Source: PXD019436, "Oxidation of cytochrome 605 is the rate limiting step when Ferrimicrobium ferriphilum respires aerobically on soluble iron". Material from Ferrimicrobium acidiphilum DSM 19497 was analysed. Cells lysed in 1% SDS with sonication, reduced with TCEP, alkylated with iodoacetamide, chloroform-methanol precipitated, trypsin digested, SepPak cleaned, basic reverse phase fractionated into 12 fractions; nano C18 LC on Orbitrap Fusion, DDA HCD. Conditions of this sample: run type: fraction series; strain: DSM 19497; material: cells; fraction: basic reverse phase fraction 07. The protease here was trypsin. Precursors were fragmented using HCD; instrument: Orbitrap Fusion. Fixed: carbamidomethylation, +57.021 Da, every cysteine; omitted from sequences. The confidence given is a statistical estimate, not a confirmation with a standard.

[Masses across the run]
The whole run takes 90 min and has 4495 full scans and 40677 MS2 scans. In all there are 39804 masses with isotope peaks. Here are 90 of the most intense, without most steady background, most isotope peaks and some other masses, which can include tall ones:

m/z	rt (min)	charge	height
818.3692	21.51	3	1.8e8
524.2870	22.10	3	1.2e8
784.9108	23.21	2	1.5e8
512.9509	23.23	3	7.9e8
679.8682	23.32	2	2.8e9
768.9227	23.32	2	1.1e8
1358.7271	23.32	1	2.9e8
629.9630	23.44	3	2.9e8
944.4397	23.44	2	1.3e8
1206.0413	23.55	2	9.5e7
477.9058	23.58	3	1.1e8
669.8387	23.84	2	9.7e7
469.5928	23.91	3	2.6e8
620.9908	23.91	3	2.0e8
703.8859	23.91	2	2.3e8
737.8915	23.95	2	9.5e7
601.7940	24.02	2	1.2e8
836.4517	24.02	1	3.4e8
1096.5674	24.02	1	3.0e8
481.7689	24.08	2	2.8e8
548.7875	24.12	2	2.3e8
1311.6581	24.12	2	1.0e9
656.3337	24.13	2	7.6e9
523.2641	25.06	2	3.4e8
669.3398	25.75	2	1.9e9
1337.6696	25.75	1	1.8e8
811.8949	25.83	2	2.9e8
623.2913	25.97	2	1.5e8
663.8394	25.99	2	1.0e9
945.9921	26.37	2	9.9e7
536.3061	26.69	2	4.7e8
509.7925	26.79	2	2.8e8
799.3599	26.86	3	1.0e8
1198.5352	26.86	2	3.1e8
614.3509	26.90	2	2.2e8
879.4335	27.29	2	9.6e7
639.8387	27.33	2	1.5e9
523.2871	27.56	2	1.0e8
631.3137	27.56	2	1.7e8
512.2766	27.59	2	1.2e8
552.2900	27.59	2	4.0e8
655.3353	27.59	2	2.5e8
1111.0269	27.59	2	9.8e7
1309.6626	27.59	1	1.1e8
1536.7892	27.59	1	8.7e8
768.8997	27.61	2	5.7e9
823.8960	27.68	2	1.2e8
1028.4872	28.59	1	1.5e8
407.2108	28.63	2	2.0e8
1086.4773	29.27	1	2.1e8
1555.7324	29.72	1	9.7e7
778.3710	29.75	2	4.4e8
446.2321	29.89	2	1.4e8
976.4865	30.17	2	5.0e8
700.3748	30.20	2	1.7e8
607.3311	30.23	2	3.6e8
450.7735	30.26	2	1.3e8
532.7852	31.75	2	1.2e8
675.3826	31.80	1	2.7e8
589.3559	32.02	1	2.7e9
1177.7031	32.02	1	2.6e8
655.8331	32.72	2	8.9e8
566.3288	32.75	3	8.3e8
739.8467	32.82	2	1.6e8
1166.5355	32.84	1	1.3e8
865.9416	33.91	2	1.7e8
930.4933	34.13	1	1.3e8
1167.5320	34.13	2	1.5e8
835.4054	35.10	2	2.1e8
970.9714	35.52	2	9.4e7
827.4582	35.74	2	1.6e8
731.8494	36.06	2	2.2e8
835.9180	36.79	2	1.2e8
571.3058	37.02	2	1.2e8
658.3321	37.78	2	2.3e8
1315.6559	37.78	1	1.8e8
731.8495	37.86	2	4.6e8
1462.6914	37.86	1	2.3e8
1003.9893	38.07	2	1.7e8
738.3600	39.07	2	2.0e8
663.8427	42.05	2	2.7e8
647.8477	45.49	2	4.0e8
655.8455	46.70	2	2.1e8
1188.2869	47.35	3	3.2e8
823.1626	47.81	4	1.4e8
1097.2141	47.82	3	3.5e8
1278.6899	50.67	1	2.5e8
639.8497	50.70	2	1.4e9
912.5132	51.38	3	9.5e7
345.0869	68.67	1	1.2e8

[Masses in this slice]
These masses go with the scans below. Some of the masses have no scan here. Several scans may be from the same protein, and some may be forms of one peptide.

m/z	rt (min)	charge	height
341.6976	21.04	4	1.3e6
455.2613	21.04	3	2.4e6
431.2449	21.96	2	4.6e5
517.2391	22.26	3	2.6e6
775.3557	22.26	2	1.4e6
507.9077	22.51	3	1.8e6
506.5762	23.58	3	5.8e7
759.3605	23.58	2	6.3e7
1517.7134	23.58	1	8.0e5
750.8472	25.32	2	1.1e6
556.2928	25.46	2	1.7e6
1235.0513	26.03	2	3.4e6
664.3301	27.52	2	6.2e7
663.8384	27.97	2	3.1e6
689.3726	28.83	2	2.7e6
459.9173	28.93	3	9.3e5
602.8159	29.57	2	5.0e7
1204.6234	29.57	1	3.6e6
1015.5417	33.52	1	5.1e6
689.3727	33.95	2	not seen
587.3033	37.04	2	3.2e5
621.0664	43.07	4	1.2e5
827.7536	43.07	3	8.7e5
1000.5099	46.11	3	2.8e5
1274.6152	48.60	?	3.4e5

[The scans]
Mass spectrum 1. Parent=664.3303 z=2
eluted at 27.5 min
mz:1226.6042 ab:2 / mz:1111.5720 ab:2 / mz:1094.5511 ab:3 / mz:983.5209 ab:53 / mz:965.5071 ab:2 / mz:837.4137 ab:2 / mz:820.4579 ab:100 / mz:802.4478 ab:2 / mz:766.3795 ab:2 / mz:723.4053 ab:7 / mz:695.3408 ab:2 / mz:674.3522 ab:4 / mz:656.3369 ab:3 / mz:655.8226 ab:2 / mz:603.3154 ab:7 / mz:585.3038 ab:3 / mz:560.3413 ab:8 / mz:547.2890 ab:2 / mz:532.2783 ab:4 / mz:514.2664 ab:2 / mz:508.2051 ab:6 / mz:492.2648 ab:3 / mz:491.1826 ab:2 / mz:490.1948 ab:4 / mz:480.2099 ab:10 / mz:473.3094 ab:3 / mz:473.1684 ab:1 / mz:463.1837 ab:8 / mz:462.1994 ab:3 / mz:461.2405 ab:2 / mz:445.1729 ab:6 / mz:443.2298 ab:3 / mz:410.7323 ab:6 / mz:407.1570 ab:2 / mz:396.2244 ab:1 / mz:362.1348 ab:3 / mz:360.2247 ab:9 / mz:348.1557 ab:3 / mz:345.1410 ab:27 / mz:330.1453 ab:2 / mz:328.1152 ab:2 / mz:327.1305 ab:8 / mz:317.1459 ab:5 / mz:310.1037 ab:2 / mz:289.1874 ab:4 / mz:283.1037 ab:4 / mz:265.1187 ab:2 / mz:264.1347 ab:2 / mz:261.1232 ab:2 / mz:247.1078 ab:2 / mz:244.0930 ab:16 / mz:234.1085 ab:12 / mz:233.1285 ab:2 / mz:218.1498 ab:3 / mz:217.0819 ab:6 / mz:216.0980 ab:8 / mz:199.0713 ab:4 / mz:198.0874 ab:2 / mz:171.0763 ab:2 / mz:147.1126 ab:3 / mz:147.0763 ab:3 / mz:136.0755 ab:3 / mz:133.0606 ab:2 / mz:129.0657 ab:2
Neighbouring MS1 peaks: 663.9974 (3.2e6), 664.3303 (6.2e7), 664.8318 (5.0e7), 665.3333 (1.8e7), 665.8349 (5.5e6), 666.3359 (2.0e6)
Annotated peaks:
147.1126  y1 +K
218.1498  y2 +A
289.1874  y3 +A
360.2247  y4 +A
473.3094  y5 +I
560.3413  y6 +S
723.4053  y7 +Y
820.4579  y8 +P
410.7323  y8 2+
983.5209  y9 +Y
492.2648  y9 2+
1111.5720  y10 +Q
1226.6042  y11 +N[Deamidated]
217.0819  b2 +TN[Deamidated]
345.1410  b3 +Q
508.2051  b4 +Y
802.4478  y8-H2O
965.5071  y9-H2O
1094.5511  y10-NH3
547.2890  y10-H2O 2+
199.0713  b2-H2O
327.1305  b3-H2O
328.1152  b3-NH3
490.1948  b4-H2O
491.1826  b4-NH3
317.1459  a3
480.2099  a4
655.8226  parent-NH3 2+
216.0980  internal N[Deamidated]Q-CO
233.1285  internal YP-CO
244.0930  internal N[Deamidated]Q
261.1232  internal YP
330.1453  internal PYS-H2O
348.1557  internal PYS
407.1570  internal N[Deamidated]QY
461.2405  internal PYSI
532.2783  internal PYSIA
603.3154  internal PYSIAA
136.0755  Y immonium
First choice: TN[Deamidated]QYPYSIAAAK
Estimated probability: 80%
Next best: TNQ[Deamidated]YPYSIAAAK 20%
The peaks do not settle the modification site.
Source protein: Bacterial extracellular solute-binding protein (FEAC_09250, A0A0D8FVB3)

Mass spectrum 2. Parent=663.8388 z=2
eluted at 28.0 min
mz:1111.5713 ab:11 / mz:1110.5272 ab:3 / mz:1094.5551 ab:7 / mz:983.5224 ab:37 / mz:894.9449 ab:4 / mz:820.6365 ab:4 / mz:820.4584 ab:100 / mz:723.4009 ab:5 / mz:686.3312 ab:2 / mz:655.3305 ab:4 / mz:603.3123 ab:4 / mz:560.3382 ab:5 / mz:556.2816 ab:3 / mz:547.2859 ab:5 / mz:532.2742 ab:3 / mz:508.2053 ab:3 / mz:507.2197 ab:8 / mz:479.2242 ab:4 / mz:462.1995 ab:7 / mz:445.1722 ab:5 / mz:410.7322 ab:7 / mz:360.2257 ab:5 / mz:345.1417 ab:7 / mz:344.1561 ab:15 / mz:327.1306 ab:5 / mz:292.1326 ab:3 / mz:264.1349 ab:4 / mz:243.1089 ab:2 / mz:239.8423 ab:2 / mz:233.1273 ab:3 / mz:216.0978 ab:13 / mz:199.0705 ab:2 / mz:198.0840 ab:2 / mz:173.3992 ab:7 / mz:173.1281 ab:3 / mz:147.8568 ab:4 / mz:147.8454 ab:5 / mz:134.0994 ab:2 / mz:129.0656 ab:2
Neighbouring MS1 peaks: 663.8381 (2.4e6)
Annotated peaks:
360.2257  y4
560.3382  y6 +SI
723.4009  y7 +Y
820.4584  y8 +P
410.7322  y8 2+
983.5224  y9 +Y
1111.5713  y10 +Q
216.0978  b2 +TN
344.1561  b3 +Q
507.2197  b4 +Y
1094.5551  y10-NH3
547.2859  y10-H2O 2+
198.0840  b2-H2O
199.0705  b2-NH3
327.1306  b3-NH3
479.2242  a4
655.3305  parent-NH3 2+
243.1089  internal NQ
532.2742  internal PYSIA
603.3123  internal PYSIAA
First choice: TNQYPYSIAAAK
Estimated probability: 99%
Source protein: Bacterial extracellular solute-binding protein (FEAC_09250, A0A0D8FVB3)

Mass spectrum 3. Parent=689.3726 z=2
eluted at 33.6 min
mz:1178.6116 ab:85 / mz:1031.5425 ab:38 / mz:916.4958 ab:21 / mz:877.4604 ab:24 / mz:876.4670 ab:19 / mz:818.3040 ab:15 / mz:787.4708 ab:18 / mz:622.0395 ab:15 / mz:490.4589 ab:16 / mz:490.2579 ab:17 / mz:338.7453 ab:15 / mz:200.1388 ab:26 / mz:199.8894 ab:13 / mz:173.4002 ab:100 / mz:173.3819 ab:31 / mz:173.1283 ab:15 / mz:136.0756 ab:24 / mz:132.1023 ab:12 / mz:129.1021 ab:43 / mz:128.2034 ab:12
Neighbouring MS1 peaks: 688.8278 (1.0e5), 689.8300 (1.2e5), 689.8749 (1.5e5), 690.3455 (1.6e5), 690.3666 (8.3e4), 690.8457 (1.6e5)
Annotated peaks:
787.4708  y7
1031.5425  y9 +DE
1178.6116  y10 +F
200.1388  b2 +AK
First choice: AKFDETVELAVR
Estimated probability: 90%
Source protein: Large ribosomal subunit protein uL1 (rplA, A0A0D8FYQ8)

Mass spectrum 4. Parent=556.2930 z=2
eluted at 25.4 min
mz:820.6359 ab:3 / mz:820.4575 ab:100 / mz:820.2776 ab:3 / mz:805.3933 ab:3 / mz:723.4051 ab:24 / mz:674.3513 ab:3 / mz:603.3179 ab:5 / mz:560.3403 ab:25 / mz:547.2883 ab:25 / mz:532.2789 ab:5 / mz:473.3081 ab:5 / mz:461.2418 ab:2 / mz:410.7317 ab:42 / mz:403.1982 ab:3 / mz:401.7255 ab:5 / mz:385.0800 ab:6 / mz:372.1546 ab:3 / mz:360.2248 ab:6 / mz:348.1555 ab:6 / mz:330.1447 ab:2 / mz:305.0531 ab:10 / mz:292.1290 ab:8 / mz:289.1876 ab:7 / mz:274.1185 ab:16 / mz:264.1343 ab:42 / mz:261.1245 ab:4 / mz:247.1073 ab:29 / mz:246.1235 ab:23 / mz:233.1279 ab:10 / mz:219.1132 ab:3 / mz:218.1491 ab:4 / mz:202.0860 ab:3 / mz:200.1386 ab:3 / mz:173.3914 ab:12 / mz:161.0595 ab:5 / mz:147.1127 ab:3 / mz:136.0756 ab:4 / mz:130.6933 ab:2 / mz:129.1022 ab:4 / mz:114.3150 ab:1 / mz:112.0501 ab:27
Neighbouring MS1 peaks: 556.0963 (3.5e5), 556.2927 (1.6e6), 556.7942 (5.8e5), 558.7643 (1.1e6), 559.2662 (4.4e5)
Against scan 2, this peptide measures about 215.09 Da lighter. Shared peaks include scan 2's y4, y6, y7, y8 and y8 2+. Shifted by that mass: scan 2's b4 to 292.1290 (b2 here).
Annotated peaks:
147.1127  y1 +K
218.1491  y2 +A
289.1876  y3 +A
360.2248  y4 +A
473.3081  y5 +I
560.3403  y6 +S
723.4051  y7 +Y
820.4575  y8 +P
410.7317  y8 2+
292.1290  b2 +QY
129.1022  y1-H2O
200.1386  y2-H2O
401.7255  y8-H2O 2+
274.1185  b2-H2O
372.1546  b3-NH3
805.3933  b7-H2O
264.1343  a2
547.2883  parent-H2O 2+
233.1279  internal YP-CO
261.1245  internal YP
330.1447  internal PYS-H2O
348.1555  internal PYS
461.2418  internal PYSI
532.2789  internal PYSIA
603.3179  internal PYSIAA
136.0756  Y immonium
First choice: QYPYSIAAAK
Estimated probability: 99%
Source protein: Bacterial extracellular solute-binding protein (FEAC_09250, A0A0D8FVB3)

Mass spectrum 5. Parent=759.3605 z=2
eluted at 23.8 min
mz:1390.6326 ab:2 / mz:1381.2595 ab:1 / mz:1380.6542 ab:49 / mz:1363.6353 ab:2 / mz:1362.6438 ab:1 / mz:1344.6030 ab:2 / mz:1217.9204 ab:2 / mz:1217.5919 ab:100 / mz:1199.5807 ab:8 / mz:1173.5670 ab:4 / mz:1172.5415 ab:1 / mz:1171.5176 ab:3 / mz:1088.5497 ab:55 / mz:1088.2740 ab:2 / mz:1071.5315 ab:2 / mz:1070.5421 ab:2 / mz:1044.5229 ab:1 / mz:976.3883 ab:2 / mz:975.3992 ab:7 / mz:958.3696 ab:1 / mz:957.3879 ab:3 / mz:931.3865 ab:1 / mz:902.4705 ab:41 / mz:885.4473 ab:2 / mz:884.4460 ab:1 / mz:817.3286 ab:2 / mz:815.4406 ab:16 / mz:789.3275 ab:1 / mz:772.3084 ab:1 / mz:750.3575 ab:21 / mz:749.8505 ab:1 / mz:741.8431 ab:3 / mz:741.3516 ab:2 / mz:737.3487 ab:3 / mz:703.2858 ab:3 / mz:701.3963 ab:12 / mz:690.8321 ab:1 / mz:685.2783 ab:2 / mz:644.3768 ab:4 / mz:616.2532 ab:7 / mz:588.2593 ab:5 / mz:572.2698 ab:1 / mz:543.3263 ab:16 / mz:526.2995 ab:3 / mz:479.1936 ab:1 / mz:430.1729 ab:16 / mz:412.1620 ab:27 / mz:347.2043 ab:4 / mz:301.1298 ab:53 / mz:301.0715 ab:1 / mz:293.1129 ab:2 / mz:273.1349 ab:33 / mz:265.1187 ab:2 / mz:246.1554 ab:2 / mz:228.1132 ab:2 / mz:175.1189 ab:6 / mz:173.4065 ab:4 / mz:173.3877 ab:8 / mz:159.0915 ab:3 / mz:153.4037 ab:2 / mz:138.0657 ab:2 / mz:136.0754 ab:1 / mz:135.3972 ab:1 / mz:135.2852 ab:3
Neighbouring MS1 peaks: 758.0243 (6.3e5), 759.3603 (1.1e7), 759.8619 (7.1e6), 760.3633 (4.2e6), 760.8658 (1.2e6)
Annotated peaks:
175.1189  y1 +R
246.1554  y2 +A
347.2043  y3 +T
543.3263  y5 +PV
644.3768  y6 +T
701.3963  y7 +G
815.4406  y8 +N
902.4705  y9 +S
1088.5497  y10 +W
1217.5919  y11 +E
1380.6542  y12 +Y
690.8321  y12 2+
301.1298  b2 +HY
430.1729  b3 +E
616.2532  b4 +W
703.2858  b5 +S
817.3286  b6 +N
975.3992  b8 +GT
1171.5176  b10 +PV
526.2995  y5-NH3
885.4473  y9-NH3
1070.5421  y10-H2O
1071.5315  y10-NH3
1199.5807  y11-H2O
1362.6438  y12-H2O
1363.6353  y12-NH3
412.1620  b3-H2O
685.2783  b5-H2O
957.3879  b8-H2O
958.3696  b8-NH3
479.1936  b8-H2O 2+
273.1349  a2
588.2593  a4
789.3275  a6
750.3575  parent-H2O 2+
265.1187  internal YE-CO
293.1129  internal YE
136.0754  Y immonium
159.0915  W immonium
First choice: HYEWSNGTPVTAR
Estimated probability: 99%
Source protein: Bacterial extracellular solute-binding protein (FEAC_09250, A0A0D8FVB3)

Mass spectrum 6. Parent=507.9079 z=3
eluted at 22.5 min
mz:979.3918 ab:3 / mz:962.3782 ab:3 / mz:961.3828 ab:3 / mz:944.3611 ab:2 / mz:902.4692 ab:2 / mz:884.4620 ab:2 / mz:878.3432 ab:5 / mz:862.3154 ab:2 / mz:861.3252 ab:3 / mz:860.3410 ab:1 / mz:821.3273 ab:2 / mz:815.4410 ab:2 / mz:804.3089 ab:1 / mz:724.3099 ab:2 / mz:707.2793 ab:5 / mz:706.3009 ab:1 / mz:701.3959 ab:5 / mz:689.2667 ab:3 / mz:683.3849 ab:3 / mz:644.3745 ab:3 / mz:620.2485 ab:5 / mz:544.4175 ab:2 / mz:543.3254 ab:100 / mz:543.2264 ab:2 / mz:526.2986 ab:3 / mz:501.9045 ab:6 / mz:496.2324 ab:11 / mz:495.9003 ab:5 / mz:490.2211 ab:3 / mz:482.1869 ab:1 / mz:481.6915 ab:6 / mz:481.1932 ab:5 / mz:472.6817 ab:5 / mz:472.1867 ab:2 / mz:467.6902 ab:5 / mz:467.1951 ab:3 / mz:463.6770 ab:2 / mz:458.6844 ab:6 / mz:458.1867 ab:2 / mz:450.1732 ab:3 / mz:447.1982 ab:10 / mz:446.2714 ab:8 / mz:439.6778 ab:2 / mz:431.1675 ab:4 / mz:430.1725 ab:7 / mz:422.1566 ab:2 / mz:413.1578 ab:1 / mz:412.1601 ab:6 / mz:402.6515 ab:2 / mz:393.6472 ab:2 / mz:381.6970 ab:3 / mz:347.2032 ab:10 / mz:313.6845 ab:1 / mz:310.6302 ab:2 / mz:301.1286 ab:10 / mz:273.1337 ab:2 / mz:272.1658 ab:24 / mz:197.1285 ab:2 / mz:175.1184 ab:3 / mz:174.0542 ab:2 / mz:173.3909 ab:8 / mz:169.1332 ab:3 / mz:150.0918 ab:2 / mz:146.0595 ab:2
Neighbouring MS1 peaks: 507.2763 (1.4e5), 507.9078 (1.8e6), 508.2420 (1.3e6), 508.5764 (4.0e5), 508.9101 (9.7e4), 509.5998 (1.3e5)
Against scan 5, the neutral mass is about 4.00 Da heavier. Shared peaks include scan 5's b3, y1, y3, y5, y6, y7, y8 and y9. Moved by the same mass: that scan's b4 to 620.2485, b5 to 707.2793, b6 to 821.3273, b8 to 979.3918.
Annotated peaks:
175.1184  y1 +R
347.2032  y3 +TA
446.2714  y4 +V
543.3254  y5 +P
272.1658  y5 2+
644.3745  y6 +T
701.3959  y7 +G
815.4410  y8 +N
902.4692  y9 +S
301.1286  b2 +HY
430.1725  b3 +E
620.2485  b4 +W[Trp->Kynurenin]
310.6302  b4 2+
707.2793  b5 +S
821.3273  b6 +N
878.3432  b7 +G
439.6778  b7 2+
979.3918  b8 +T
526.2986  y5-NH3
313.6845  y6-H2O 2+
683.3849  y7-H2O
884.4620  y9-H2O
412.1601  b3-H2O
689.2667  b5-H2O
402.6515  b6-NH3 2+
860.3410  b7-H2O
861.3252  b7-NH3
431.1675  b7-NH3 2+
961.3828  b8-H2O
962.3782  b8-NH3
481.1932  b8-H2O 2+
481.6915  b8-NH3 2+
273.1337  a2
501.9045  parent-H2O 3+
169.1332  internal PV-CO
197.1285  internal PV
First choice: HYEW[Trp->Kynurenin]SNGTPVTAR
Estimated probability: 90%
Source protein: Bacterial extracellular solute-binding protein (FEAC_09250, A0A0D8FVB3)

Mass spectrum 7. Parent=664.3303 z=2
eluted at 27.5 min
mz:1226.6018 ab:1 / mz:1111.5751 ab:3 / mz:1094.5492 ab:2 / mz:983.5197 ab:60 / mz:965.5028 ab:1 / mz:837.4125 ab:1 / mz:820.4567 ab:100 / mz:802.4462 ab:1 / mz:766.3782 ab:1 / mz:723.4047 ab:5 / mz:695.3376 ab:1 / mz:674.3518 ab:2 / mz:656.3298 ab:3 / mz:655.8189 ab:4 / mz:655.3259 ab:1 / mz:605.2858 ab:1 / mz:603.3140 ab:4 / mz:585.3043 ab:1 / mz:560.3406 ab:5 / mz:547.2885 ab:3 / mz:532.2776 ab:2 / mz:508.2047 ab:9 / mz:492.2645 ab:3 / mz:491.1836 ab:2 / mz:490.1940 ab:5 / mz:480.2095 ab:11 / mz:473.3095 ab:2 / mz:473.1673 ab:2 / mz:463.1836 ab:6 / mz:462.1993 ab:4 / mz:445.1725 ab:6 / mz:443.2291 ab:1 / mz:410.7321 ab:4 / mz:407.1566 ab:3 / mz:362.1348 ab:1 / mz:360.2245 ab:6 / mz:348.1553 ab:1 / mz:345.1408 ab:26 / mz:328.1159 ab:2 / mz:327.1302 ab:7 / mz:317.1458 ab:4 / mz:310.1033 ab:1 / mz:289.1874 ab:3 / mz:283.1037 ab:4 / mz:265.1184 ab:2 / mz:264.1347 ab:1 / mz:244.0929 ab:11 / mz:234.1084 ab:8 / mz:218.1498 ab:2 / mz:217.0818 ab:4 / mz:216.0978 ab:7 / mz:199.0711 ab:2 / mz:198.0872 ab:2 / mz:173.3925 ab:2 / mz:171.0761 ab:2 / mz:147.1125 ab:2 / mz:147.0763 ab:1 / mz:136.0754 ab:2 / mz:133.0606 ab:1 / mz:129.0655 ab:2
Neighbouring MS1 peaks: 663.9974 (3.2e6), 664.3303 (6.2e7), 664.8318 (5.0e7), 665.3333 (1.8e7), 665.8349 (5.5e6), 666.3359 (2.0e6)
Compared with scan 2, this peptide measures about 0.98 Da heavier. Shared peaks include scan 2's y4, y6, y7, y8, y8 2+, y9 and y10. Shifted by that mass: scan 2's b2 to 217.0818, b3 to 345.1408, b4 to 508.2047.
Annotated peaks:
147.1125  y1 +K
218.1498  y2 +A
289.1874  y3 +A
360.2245  y4 +A
473.3095  y5 +I
560.3406  y6 +S
723.4047  y7 +Y
820.4567  y8 +P
410.7321  y8 2+
983.5197  y9 +Y
492.2645  y9 2+
1111.5751  y10 +Q
1226.6018  y11 +N[Deamidated]
217.0818  b2 +TN[Deamidated]
345.1408  b3 +Q
508.2047  b4 +Y
802.4462  y8-H2O
965.5028  y9-H2O
1094.5492  y10-NH3
547.2885  y10-H2O 2+
199.0711  b2-H2O
327.1302  b3-H2O
328.1159  b3-NH3
490.1940  b4-H2O
317.1458  a3
480.2095  a4
655.3259  parent-H2O 2+
655.8189  parent-NH3 2+
216.0978  internal N[Deamidated]Q-CO
244.0929  internal N[Deamidated]Q
348.1553  internal PYS
407.1566  internal N[Deamidated]QY
532.2776  internal PYSIA
603.3140  internal PYSIAA
136.0754  Y immonium
First choice: TN[Deamidated]QYPYSIAAAK
Estimated probability: 75%
Next best: TNQ[Deamidated]YPYSIAAAK 25%
The peaks do not settle the modification site.
Source protein: Bacterial extracellular solute-binding protein (FEAC_09250, A0A0D8FVB3)

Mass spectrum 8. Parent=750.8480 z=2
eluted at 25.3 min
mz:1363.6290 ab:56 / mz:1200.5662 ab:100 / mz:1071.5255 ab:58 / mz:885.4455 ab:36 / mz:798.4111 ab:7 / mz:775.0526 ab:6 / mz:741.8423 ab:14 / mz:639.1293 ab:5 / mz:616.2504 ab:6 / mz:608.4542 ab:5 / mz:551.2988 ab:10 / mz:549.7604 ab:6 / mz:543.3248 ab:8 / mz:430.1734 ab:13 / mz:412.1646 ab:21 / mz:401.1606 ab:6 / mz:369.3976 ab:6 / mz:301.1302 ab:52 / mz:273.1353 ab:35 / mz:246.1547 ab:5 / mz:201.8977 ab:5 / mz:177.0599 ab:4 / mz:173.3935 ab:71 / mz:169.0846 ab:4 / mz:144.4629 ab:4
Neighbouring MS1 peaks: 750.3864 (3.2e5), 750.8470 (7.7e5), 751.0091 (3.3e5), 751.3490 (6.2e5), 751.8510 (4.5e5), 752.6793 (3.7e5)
Relative to scan 5, this peptide measures about 17.03 Da lighter. The peaks in common include scan 5's b2, b3, b4, y2 and y5. Shifted by that mass: that scan's y8 to 798.4111, y9 to 885.4455, y10 to 1071.5255, y11 to 1200.5662, y12 to 1363.6290.
Annotated peaks:
246.1547  y2 +AR
543.3248  y5 +PVT
798.4111  y8 +N[Ammonia-loss]GT
885.4455  y9 +S
1071.5255  y10 +W
1200.5662  y11 +E
1363.6290  y12 +Y
301.1302  b2 +HY
430.1734  b3 +E
616.2504  b4 +W
412.1646  b3-H2O
273.1353  a2
741.8423  parent-H2O 2+
First choice: HYEWSN[Ammonia-loss]GTPVTAR
Estimated probability: 70%
Source protein: Bacterial extracellular solute-binding protein (FEAC_09250, A0A0D8FVB3), if the peptide is right

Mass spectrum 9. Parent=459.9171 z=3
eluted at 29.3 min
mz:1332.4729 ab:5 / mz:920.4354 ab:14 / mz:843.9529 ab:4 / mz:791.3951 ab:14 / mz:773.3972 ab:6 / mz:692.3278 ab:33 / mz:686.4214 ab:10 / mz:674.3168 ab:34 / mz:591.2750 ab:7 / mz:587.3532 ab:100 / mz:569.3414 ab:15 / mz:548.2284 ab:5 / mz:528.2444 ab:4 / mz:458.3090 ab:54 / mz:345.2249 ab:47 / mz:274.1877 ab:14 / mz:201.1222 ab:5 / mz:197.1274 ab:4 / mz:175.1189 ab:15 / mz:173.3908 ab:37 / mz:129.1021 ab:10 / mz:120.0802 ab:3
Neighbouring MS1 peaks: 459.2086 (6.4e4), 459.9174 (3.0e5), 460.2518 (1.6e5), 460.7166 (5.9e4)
Annotated peaks:
175.1189  y1 +R
274.1877  y2 +V
345.2249  y3 +A
458.3090  y4 +L
587.3532  y5 +E
686.4214  y6 +V
591.2750  b5
692.3278  b6 +T
791.3951  b7 +V
920.4354  b8 +E
569.3414  y5-H2O
674.3168  b6-H2O
201.1222  internal TV
120.0802  F immonium
First choice: AKFDETVELAVR
Estimated probability: 99%
Source protein: Large ribosomal subunit protein uL1 (rplA, A0A0D8FYQ8)

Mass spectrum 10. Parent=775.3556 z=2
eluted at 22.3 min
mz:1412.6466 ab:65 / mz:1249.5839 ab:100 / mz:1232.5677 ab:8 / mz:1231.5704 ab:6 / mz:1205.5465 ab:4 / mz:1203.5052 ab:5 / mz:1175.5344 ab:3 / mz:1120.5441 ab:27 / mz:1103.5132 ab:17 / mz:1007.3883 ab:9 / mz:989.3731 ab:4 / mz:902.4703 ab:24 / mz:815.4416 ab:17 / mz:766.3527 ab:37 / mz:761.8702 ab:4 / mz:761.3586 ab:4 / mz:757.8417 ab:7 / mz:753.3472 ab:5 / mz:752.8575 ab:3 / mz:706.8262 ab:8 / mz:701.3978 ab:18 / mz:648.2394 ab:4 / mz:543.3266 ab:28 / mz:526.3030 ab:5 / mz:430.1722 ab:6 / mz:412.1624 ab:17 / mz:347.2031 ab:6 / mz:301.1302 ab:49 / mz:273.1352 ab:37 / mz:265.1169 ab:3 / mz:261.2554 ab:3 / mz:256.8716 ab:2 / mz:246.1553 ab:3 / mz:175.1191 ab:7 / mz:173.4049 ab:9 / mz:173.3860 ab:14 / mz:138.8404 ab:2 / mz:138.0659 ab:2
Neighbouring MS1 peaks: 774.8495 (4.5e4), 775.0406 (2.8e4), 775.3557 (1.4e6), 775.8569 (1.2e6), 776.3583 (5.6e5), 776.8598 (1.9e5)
Relative to scan 5, the neutral mass is about 31.99 Da heavier. Recurring here: that scan's b3, y1, y2, y3, y5, y7, y8 and y9. Shifted by that mass: scan 5's b4 to 648.2394, b8 to 1007.3883, b10 to 1203.5052, y10 to 1120.5441, y11 to 1249.5839.
Annotated peaks:
175.1191  y1 +R
246.1553  y2 +A
347.2031  y3 +T
543.3266  y5 +PV
701.3978  y7 +GT
815.4416  y8 +N
902.4703  y9 +S
1120.5441  y10 +W[Dioxidation]
1249.5839  y11 +E
1412.6466  y12 +Y
706.8262  y12 2+
301.1302  b2 +HY
430.1722  b3 +E
648.2394  b4 +W[Dioxidation]
1007.3883  b8
1203.5052  b10 +PV
526.3030  y5-NH3
1103.5132  y10-NH3
1231.5704  y11-H2O
1232.5677  y11-NH3
412.1624  b3-H2O
989.3731  b8-H2O
273.1352  a2
766.3527  parent-H2O 2+
First choice: HYEW[Dioxidation]SNGTPVTAR
Estimated probability: 90%
Source protein: Bacterial extracellular solute-binding protein (FEAC_09250, A0A0D8FVB3)

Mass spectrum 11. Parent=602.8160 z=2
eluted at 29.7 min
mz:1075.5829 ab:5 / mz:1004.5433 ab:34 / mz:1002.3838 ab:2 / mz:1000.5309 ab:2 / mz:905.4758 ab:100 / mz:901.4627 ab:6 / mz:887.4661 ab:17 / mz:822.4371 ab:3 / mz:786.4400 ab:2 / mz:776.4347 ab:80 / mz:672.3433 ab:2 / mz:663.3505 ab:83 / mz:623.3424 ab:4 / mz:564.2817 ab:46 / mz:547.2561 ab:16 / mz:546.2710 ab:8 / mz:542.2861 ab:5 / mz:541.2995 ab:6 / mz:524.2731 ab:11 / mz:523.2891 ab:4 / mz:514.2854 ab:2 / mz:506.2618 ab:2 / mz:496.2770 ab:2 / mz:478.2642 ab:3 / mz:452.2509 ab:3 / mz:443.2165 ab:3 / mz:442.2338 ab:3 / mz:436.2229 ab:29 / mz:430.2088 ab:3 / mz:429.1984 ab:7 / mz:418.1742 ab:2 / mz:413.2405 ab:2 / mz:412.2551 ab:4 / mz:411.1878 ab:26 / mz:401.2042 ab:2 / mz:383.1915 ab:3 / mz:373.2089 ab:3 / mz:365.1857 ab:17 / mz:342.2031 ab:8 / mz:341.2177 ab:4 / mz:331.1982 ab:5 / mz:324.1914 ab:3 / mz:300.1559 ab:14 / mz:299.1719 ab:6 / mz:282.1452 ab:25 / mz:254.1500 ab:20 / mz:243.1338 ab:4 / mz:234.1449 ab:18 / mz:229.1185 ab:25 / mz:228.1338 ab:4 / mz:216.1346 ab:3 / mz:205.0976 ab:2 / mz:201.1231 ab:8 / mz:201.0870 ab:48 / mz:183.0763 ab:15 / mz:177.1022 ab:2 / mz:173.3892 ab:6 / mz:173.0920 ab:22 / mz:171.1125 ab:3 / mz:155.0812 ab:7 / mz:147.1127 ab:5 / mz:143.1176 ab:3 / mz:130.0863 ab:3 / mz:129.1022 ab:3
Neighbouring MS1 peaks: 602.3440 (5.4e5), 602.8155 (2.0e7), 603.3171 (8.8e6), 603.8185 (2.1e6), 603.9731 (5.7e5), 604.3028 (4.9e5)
Annotated peaks:
147.1127  y1 +K
234.1449  y2 +S
365.1857  y3 +M
436.2229  y4 +A
564.2817  y5 +Q
663.3505  y6 +V
776.4347  y7 +L
905.4758  y8 +E
1004.5433  y9 +V
1075.5829  y10 +A
201.0870  b2 +EA
300.1559  b3 +V
429.1984  b4 +E
542.2861  b5 +L
129.1022  y1-H2O
130.0863  y1-NH3
216.1346  y2-H2O
546.2710  y5-H2O
547.2561  y5-NH3
887.4661  y8-H2O
183.0763  b2-H2O
282.1452  b3-H2O
411.1878  b4-H2O
524.2731  b5-H2O
623.3424  b6-H2O
822.4371  b8-H2O
173.0920  a2
401.2042  a4
514.2854  a5
143.1176  internal AV-CO
171.1125  internal AV
201.1231  internal VE-CO
228.1338  internal VQ
229.1185  internal VE
243.1338  internal EL
299.1719  internal VQA
324.1914  internal VEL-H2O
341.2177  internal LVQ
342.2031  internal VEL
412.2551  internal LVQA
413.2405  internal AVEL
418.1742  internal QAMS
430.2088  internal VQAM
First choice: EAVELVQAMSK
Estimated probability: 99%
Source protein: Large ribosomal subunit protein uL1 (rplA, A0A0D8FYQ8)

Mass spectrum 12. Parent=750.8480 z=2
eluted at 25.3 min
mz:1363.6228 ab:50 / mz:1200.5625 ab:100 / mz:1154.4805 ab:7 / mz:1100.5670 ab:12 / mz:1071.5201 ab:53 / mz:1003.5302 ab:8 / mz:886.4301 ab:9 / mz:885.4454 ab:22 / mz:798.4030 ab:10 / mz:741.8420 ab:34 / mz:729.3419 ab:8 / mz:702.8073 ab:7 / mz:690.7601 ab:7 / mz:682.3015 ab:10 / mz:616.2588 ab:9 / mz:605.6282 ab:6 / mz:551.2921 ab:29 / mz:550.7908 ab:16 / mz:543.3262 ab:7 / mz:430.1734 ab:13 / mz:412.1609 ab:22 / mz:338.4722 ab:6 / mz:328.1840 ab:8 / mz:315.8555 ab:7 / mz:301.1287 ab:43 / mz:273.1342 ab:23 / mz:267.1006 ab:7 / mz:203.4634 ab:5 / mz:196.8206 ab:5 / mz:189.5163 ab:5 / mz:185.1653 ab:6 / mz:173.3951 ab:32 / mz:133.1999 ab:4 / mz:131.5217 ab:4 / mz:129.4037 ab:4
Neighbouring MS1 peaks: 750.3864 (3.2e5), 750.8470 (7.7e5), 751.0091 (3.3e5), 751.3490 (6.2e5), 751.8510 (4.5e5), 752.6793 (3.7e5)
Against scan 5, the neutral mass is about 17.03 Da lighter. Shared peaks include that scan's b2, b3, b4 and y5. Shifted by that mass: that scan's b10 to 1154.4805, y8 to 798.4030, y9 to 885.4454, y10 to 1071.5201, y11 to 1200.5625.
Annotated peaks:
543.3262  y5
798.4030  y8 +N[Ammonia-loss]GT
885.4454  y9 +S
1071.5201  y10 +W
1200.5625  y11 +E
1363.6228  y12 +Y
301.1287  b2 +HY
430.1734  b3 +E
616.2588  b4 +W
1154.4805  b10
412.1609  b3-H2O
273.1342  a2
741.8420  parent-H2O 2+
First choice: HYEWSN[Ammonia-loss]GTPVTAR
Estimated probability: 70%
Source protein: Bacterial extracellular solute-binding protein (FEAC_09250, A0A0D8FVB3), if the peptide is right

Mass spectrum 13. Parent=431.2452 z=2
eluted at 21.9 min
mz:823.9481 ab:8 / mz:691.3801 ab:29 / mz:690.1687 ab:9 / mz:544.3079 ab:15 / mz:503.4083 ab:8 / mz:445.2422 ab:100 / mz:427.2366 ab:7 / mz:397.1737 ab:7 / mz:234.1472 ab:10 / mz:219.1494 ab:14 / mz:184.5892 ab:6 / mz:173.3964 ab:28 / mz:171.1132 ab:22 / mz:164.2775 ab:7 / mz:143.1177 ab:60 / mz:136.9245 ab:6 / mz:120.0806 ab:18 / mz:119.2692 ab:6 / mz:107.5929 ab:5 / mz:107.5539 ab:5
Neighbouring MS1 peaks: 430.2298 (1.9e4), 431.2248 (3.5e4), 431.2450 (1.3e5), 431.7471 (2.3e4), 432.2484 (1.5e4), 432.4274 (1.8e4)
Annotated peaks:
234.1472  y2 +SK
445.2422  y4 +PN
544.3079  y5 +V
691.3801  y6 +F
171.1132  b2 +AV
427.2366  y4-H2O
143.1177  a2
120.0806  F immonium
First choice: AVFVPNSK
Estimated probability: 99%
Source protein: Bacterial extracellular solute-binding protein (FEAC_09250, A0A0D8FVB3)

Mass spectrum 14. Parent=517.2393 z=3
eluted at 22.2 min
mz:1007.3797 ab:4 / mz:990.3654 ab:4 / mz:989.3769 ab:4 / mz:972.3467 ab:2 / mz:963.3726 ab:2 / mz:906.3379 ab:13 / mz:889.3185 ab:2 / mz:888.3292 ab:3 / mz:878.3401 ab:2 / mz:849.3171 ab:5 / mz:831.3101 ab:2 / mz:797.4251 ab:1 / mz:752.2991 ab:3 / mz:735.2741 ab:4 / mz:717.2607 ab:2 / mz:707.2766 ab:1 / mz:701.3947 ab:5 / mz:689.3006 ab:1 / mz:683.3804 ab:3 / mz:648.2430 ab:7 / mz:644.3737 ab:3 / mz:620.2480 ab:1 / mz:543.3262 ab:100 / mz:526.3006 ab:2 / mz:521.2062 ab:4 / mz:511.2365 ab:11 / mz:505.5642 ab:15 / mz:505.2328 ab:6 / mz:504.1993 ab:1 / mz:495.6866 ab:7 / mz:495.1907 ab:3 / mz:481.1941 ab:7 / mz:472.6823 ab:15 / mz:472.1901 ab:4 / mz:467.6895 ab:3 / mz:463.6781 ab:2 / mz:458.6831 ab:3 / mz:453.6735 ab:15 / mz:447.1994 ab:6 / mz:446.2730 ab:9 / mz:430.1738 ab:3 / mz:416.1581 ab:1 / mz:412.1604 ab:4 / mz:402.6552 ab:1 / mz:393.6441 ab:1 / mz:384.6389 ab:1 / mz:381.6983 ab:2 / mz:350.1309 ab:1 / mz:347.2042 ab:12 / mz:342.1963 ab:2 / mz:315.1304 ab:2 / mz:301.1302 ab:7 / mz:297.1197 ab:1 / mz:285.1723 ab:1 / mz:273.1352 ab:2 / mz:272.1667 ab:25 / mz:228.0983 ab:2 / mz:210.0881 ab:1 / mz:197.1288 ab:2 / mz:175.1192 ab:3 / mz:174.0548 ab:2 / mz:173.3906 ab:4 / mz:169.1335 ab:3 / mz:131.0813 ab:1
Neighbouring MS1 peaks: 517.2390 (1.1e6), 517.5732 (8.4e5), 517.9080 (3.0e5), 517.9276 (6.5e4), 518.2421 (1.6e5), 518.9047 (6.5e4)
Same neutral mass as scan 10, at another charge and at about the same time. Shared peaks include scan 10's b2, b3, b4, b8, y1, y3, y5 and y7.
Annotated peaks:
175.1192  y1 +R
347.2042  y3 +TA
446.2730  y4 +V
543.3262  y5 +P
272.1667  y5 2+
644.3737  y6 +T
701.3947  y7 +G
301.1302  b2 +HY
430.1738  b3 +E
648.2430  b4 +W[Dioxidation]
735.2741  b5 +S
849.3171  b6 +N
906.3379  b7 +G
453.6735  b7 2+
1007.3797  b8 +T
504.1993  b8 2+
526.3006  y5-NH3
683.3804  y7-H2O
342.1963  y7-H2O 2+
797.4251  y8-H2O
412.1604  b3-H2O
717.2607  b5-H2O
831.3101  b6-H2O
416.1581  b6-H2O 2+
888.3292  b7-H2O
889.3185  b7-NH3
989.3769  b8-H2O
990.3654  b8-NH3
495.1907  b8-H2O 2+
495.6866  b8-NH3 2+
273.1352  a2
620.2480  a4
707.2766  a5
878.3401  a7
511.2365  parent-H2O 3+
169.1335  internal PV-CO
197.1288  internal PV
First choice: HYEW[Dioxidation]SNGTPVTAR
Estimated probability: 90%
Source protein: Bacterial extracellular solute-binding protein (FEAC_09250, A0A0D8FVB3)

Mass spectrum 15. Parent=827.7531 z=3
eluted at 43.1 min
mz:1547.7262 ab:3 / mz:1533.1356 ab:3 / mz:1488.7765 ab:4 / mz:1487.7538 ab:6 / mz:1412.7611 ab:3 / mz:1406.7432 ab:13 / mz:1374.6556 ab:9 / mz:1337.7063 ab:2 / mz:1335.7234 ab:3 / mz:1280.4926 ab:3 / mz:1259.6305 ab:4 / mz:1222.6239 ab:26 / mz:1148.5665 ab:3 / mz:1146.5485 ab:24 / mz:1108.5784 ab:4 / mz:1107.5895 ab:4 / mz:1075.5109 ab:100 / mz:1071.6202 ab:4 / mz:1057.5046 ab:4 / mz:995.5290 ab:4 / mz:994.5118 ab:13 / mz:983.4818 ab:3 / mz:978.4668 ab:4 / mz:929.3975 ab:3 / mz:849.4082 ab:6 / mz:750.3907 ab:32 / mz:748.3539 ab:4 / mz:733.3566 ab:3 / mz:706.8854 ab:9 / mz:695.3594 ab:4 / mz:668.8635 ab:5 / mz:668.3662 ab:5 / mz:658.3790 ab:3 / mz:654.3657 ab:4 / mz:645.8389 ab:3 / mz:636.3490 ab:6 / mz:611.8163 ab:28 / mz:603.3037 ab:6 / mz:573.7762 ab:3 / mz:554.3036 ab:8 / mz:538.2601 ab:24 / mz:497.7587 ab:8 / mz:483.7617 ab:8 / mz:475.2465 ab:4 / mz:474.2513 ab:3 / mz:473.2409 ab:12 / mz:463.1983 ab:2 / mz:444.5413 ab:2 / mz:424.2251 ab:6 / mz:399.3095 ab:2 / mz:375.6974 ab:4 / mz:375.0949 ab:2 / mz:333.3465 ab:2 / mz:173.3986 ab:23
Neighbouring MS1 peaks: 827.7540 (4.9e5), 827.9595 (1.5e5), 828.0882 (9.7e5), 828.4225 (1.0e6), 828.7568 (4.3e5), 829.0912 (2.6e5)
Annotated peaks:
849.4082  y6
978.4668  y7 +E
1075.5109  y8 +P
538.2601  y8 2+
1146.5485  y9 +A
573.7762  y9 2+
1259.6305  y10 +L
1374.6556  y11 +D
1487.7538  y12 +L
636.3490  b6
750.3907  b7 +N
375.6974  b7 2+
424.2251  b8 2+ +P
994.5118  b9 +F
497.7587  b9 2+
1107.5895  b10 +L
554.3036  b10 2+
1222.6239  b11 +D
611.8163  b11 2+
1335.7234  b12 +L
668.3662  b12 2+
1406.7432  b13 +A
1057.5046  y8-H2O
733.3566  b7-NH3
603.3037  b11-NH3 2+
695.3594  b13-NH3 2+
473.2409  internal PFLD
668.8635  b12 2+ iso1
First choice: LHGVTQNPFLDLAPETW[Trp->Kynurenin]YFTK
Estimated probability: 85%
Source protein: Bacterial extracellular solute-binding protein (FEAC_09250, A0A0D8FVB3)

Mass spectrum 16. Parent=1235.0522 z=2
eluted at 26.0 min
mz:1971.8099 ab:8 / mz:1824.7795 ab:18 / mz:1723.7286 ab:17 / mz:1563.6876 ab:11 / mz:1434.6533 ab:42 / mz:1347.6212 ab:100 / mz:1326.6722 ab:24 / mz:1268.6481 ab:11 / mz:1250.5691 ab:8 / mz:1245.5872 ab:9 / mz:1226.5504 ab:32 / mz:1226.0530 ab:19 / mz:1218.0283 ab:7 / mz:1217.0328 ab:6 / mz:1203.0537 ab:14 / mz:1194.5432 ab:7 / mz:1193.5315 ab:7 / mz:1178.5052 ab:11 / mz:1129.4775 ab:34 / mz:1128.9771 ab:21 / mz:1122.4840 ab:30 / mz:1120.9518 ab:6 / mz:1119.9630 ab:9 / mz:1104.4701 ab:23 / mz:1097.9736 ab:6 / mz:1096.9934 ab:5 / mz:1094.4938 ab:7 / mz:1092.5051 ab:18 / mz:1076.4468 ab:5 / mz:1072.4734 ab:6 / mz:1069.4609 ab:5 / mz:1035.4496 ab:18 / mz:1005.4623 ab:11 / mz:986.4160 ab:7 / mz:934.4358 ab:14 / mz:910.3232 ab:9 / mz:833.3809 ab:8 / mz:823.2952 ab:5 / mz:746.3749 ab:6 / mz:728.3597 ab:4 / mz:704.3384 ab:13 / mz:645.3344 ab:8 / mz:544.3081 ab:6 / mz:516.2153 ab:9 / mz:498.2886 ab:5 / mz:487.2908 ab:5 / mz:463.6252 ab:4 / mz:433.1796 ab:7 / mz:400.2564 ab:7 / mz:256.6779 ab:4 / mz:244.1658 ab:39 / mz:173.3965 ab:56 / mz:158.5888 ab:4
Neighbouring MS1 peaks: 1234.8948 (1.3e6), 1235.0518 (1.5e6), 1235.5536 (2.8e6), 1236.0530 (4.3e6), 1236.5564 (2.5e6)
Annotated peaks:
244.1658  y2 +PK
400.2564  y4 +GV
487.2908  y5 +S
544.3081  y6 +G
704.3384  y7 +C
833.3809  y8 +E
934.4358  y9 +T
1005.4623  y10 +A
1092.5051  y11 +S
1193.5315  y12 +T
1250.5691  y13 +G
1347.6212  y14 +P
1434.6533  y15 +S
1563.6876  y16 +E
1723.7286  y17 +C
1824.7795  y18 +T
1971.8099  y19 +M[Oxidation]
986.4160  y19 2+
1128.9771  y22 2+ +N[Deamidated]GI
1178.5052  y23 2+ +V
498.2886  b5
645.3344  b6 +M[Oxidation]
746.3749  b7 +T
1035.4496  b9 +CE
1122.4840  b10 +S
1119.9630  y22-H2O 2+
728.3597  b7-H2O
1104.4701  b10-H2O
1094.4938  a10
1203.0537  parent-CH4SO 2+
1226.0530  parent-H2O 2+
1226.5504  parent-NH3 2+
1129.4775  y22 2+ iso1
1194.5432  y12 iso1
First choice: IVN[Deamidated]GIM[Oxidation]TCESPGTSATECGSGVPK
Estimated probability: 95%
Source protein: Bacterial extracellular solute-binding protein (FEAC_09250, A0A0D8FVB3)

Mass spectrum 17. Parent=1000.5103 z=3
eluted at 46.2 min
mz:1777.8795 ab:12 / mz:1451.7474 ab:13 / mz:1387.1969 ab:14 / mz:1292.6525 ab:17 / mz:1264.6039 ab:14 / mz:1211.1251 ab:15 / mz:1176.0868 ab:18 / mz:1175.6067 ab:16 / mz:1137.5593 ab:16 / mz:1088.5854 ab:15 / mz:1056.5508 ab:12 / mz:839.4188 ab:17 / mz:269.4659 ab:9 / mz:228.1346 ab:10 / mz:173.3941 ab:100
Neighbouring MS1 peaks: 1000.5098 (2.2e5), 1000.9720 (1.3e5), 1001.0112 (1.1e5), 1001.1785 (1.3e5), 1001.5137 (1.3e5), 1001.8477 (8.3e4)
Annotated peaks:
1088.5854  y20 2+
1175.6067  y22 2+ +SS
1211.1251  y23 2+ +A
1292.6525  y24 2+ +Y
228.1346  b2 +NL
First choice: NLSTYASSPIWSVVDGPWKLSSFTTAGK
Estimated probability: 60%
Source protein: Bacterial extracellular solute-binding protein (FEAC_09250, A0A0D8FVB3), if the peptide is right

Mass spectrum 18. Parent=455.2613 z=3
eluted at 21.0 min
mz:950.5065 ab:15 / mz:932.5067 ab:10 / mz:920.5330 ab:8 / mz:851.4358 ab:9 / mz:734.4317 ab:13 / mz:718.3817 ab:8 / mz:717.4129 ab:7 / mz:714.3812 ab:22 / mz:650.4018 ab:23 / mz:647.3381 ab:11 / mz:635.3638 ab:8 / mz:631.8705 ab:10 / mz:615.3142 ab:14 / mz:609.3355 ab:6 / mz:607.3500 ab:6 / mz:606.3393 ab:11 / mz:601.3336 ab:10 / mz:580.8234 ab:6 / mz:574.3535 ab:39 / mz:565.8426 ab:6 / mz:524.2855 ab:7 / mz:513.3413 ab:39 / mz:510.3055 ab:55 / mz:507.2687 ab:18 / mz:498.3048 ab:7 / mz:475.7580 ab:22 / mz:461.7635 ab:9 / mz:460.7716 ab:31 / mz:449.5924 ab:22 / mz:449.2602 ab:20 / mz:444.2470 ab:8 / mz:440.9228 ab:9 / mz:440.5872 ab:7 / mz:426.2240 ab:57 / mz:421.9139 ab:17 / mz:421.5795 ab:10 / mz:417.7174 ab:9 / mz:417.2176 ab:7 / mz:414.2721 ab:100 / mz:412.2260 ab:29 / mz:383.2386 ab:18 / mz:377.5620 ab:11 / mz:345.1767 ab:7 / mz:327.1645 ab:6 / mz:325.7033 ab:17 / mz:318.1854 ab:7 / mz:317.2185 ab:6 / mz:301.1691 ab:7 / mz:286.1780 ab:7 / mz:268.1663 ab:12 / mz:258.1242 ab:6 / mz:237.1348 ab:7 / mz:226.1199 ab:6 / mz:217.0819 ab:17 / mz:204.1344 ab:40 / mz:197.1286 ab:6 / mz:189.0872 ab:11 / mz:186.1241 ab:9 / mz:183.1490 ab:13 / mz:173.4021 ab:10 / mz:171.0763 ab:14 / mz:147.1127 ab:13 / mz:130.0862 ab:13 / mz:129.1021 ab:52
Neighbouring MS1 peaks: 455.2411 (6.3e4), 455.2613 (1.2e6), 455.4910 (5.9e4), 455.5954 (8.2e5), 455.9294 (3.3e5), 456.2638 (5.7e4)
Annotated peaks:
147.1127  y1 +K
204.1344  y2 +G
317.2185  y3 +I
414.2721  y4 +P
513.3413  y5 +V
650.4018  y6 +H
325.7033  y6 2+
920.5330  y9 +GNV
460.7716  y9 2+
510.3055  y10 2+ +V
574.3535  y11 2+ +K
383.2386  y11 3+
631.8705  y12 2+ +D
421.5795  y12 3+
217.0819  b2 +TD
345.1767  b3 +K
444.2470  b4 +V
615.3142  b6 +GN
714.3812  b7 +V
851.4358  b8 +H
426.2240  b8 2+
950.5065  b9 +V
475.7580  b9 2+
524.2855  b10 2+ +P
580.8234  b11 2+ +I
609.3355  b12 2+ +G
129.1021  y1-H2O
130.0862  y1-NH3
186.1241  y2-H2O
565.8426  y11-NH3 2+
327.1645  b3-H2O
417.2176  b8-H2O 2+
932.5067  b9-H2O
189.0872  a2
449.2602  parent-H2O 3+
449.5924  parent-NH3 3+
197.1286  internal VP
237.1348  internal VH
268.1663  internal PIG
First choice: TDKVGNVHVPIGK
Estimated probability: 99%
Source protein: Large ribosomal subunit protein uL1 (rplA, A0A0D8FYQ8)

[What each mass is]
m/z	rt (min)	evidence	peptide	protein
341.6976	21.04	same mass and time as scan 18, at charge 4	TDKVGNVHVPIGK	rplA
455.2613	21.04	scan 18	TDKVGNVHVPIGK	rplA
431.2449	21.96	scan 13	AVFVPNSK	Bacterial extracellular solute-binding protein (A0A0D8FVB3)
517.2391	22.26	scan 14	HYEW[Dioxidation]SNGTPVTAR	Bacterial extracellular solute-binding protein (A0A0D8FVB3)
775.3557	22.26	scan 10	HYEW[Dioxidation]SNGTPVTAR	Bacterial extracellular solute-binding protein (A0A0D8FVB3)
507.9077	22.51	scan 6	HYEW[Trp->Kynurenin]SNGTPVTAR	Bacterial extracellular solute-binding protein (A0A0D8FVB3)
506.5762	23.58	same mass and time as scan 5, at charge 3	HYEWSNGTPVTAR	Bacterial extracellular solute-binding protein (A0A0D8FVB3)
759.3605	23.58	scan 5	HYEWSNGTPVTAR	Bacterial extracellular solute-binding protein (A0A0D8FVB3)
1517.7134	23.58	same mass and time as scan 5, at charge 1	HYEWSNGTPVTAR	Bacterial extracellular solute-binding protein (A0A0D8FVB3)
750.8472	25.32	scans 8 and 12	HYEWSN[Ammonia-loss]GTPVTAR (uncertain)	Bacterial extracellular solute-binding protein (A0A0D8FVB3), if the peptide is right
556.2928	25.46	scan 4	QYPYSIAAAK	Bacterial extracellular solute-binding protein (A0A0D8FVB3)
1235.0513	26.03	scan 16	IVN[Deamidated]GIM[Oxidation]TCESPGTSATECGSGVPK	Bacterial extracellular solute-binding protein (A0A0D8FVB3)
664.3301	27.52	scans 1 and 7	TN[Deamidated]QYPYSIAAAK (site uncertain)	Bacterial extracellular solute-binding protein (A0A0D8FVB3)
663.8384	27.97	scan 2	TNQYPYSIAAAK	Bacterial extracellular solute-binding protein (A0A0D8FVB3)
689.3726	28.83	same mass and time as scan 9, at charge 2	AKFDETVELAVR	rplA
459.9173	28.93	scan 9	AKFDETVELAVR	rplA
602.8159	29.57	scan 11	EAVELVQAMSK	rplA
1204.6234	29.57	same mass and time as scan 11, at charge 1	EAVELVQAMSK	rplA
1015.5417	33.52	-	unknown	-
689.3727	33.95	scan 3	AKFDETVELAVR	rplA
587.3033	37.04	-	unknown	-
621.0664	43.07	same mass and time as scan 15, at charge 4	LHGVTQNPFLDLAPETW[Trp->Kynurenin]YFTK	Bacterial extracellular solute-binding protein (A0A0D8FVB3)
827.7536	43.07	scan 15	LHGVTQNPFLDLAPETW[Trp->Kynurenin]YFTK	Bacterial extracellular solute-binding protein (A0A0D8FVB3)
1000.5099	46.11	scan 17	NLSTYASSPIWSVVDGPWKLSSFTTAGK (uncertain)	Bacterial extracellular solute-binding protein (A0A0D8FVB3), if the peptide is right
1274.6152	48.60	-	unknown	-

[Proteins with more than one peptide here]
- Scans 1, 2, 4, 5, 6, 7, 10, 13, 14, 15 and 16: 6 peptides of Bacterial extracellular solute-binding protein (FEAC_09250, A0A0D8FVB3). These scans cover residues 118-130, 263-270, 400-411, 421-444 and 592-612 of its 612 residues. Scans 8, 12 and 17 may belong here too.
- Scans 3, 9, 11 and 18: 3 peptides of Large ribosomal subunit protein uL1 (rplA, A0A0D8FYQ8). These scans cover residues 23-45 and 163-175 of its 240 residues.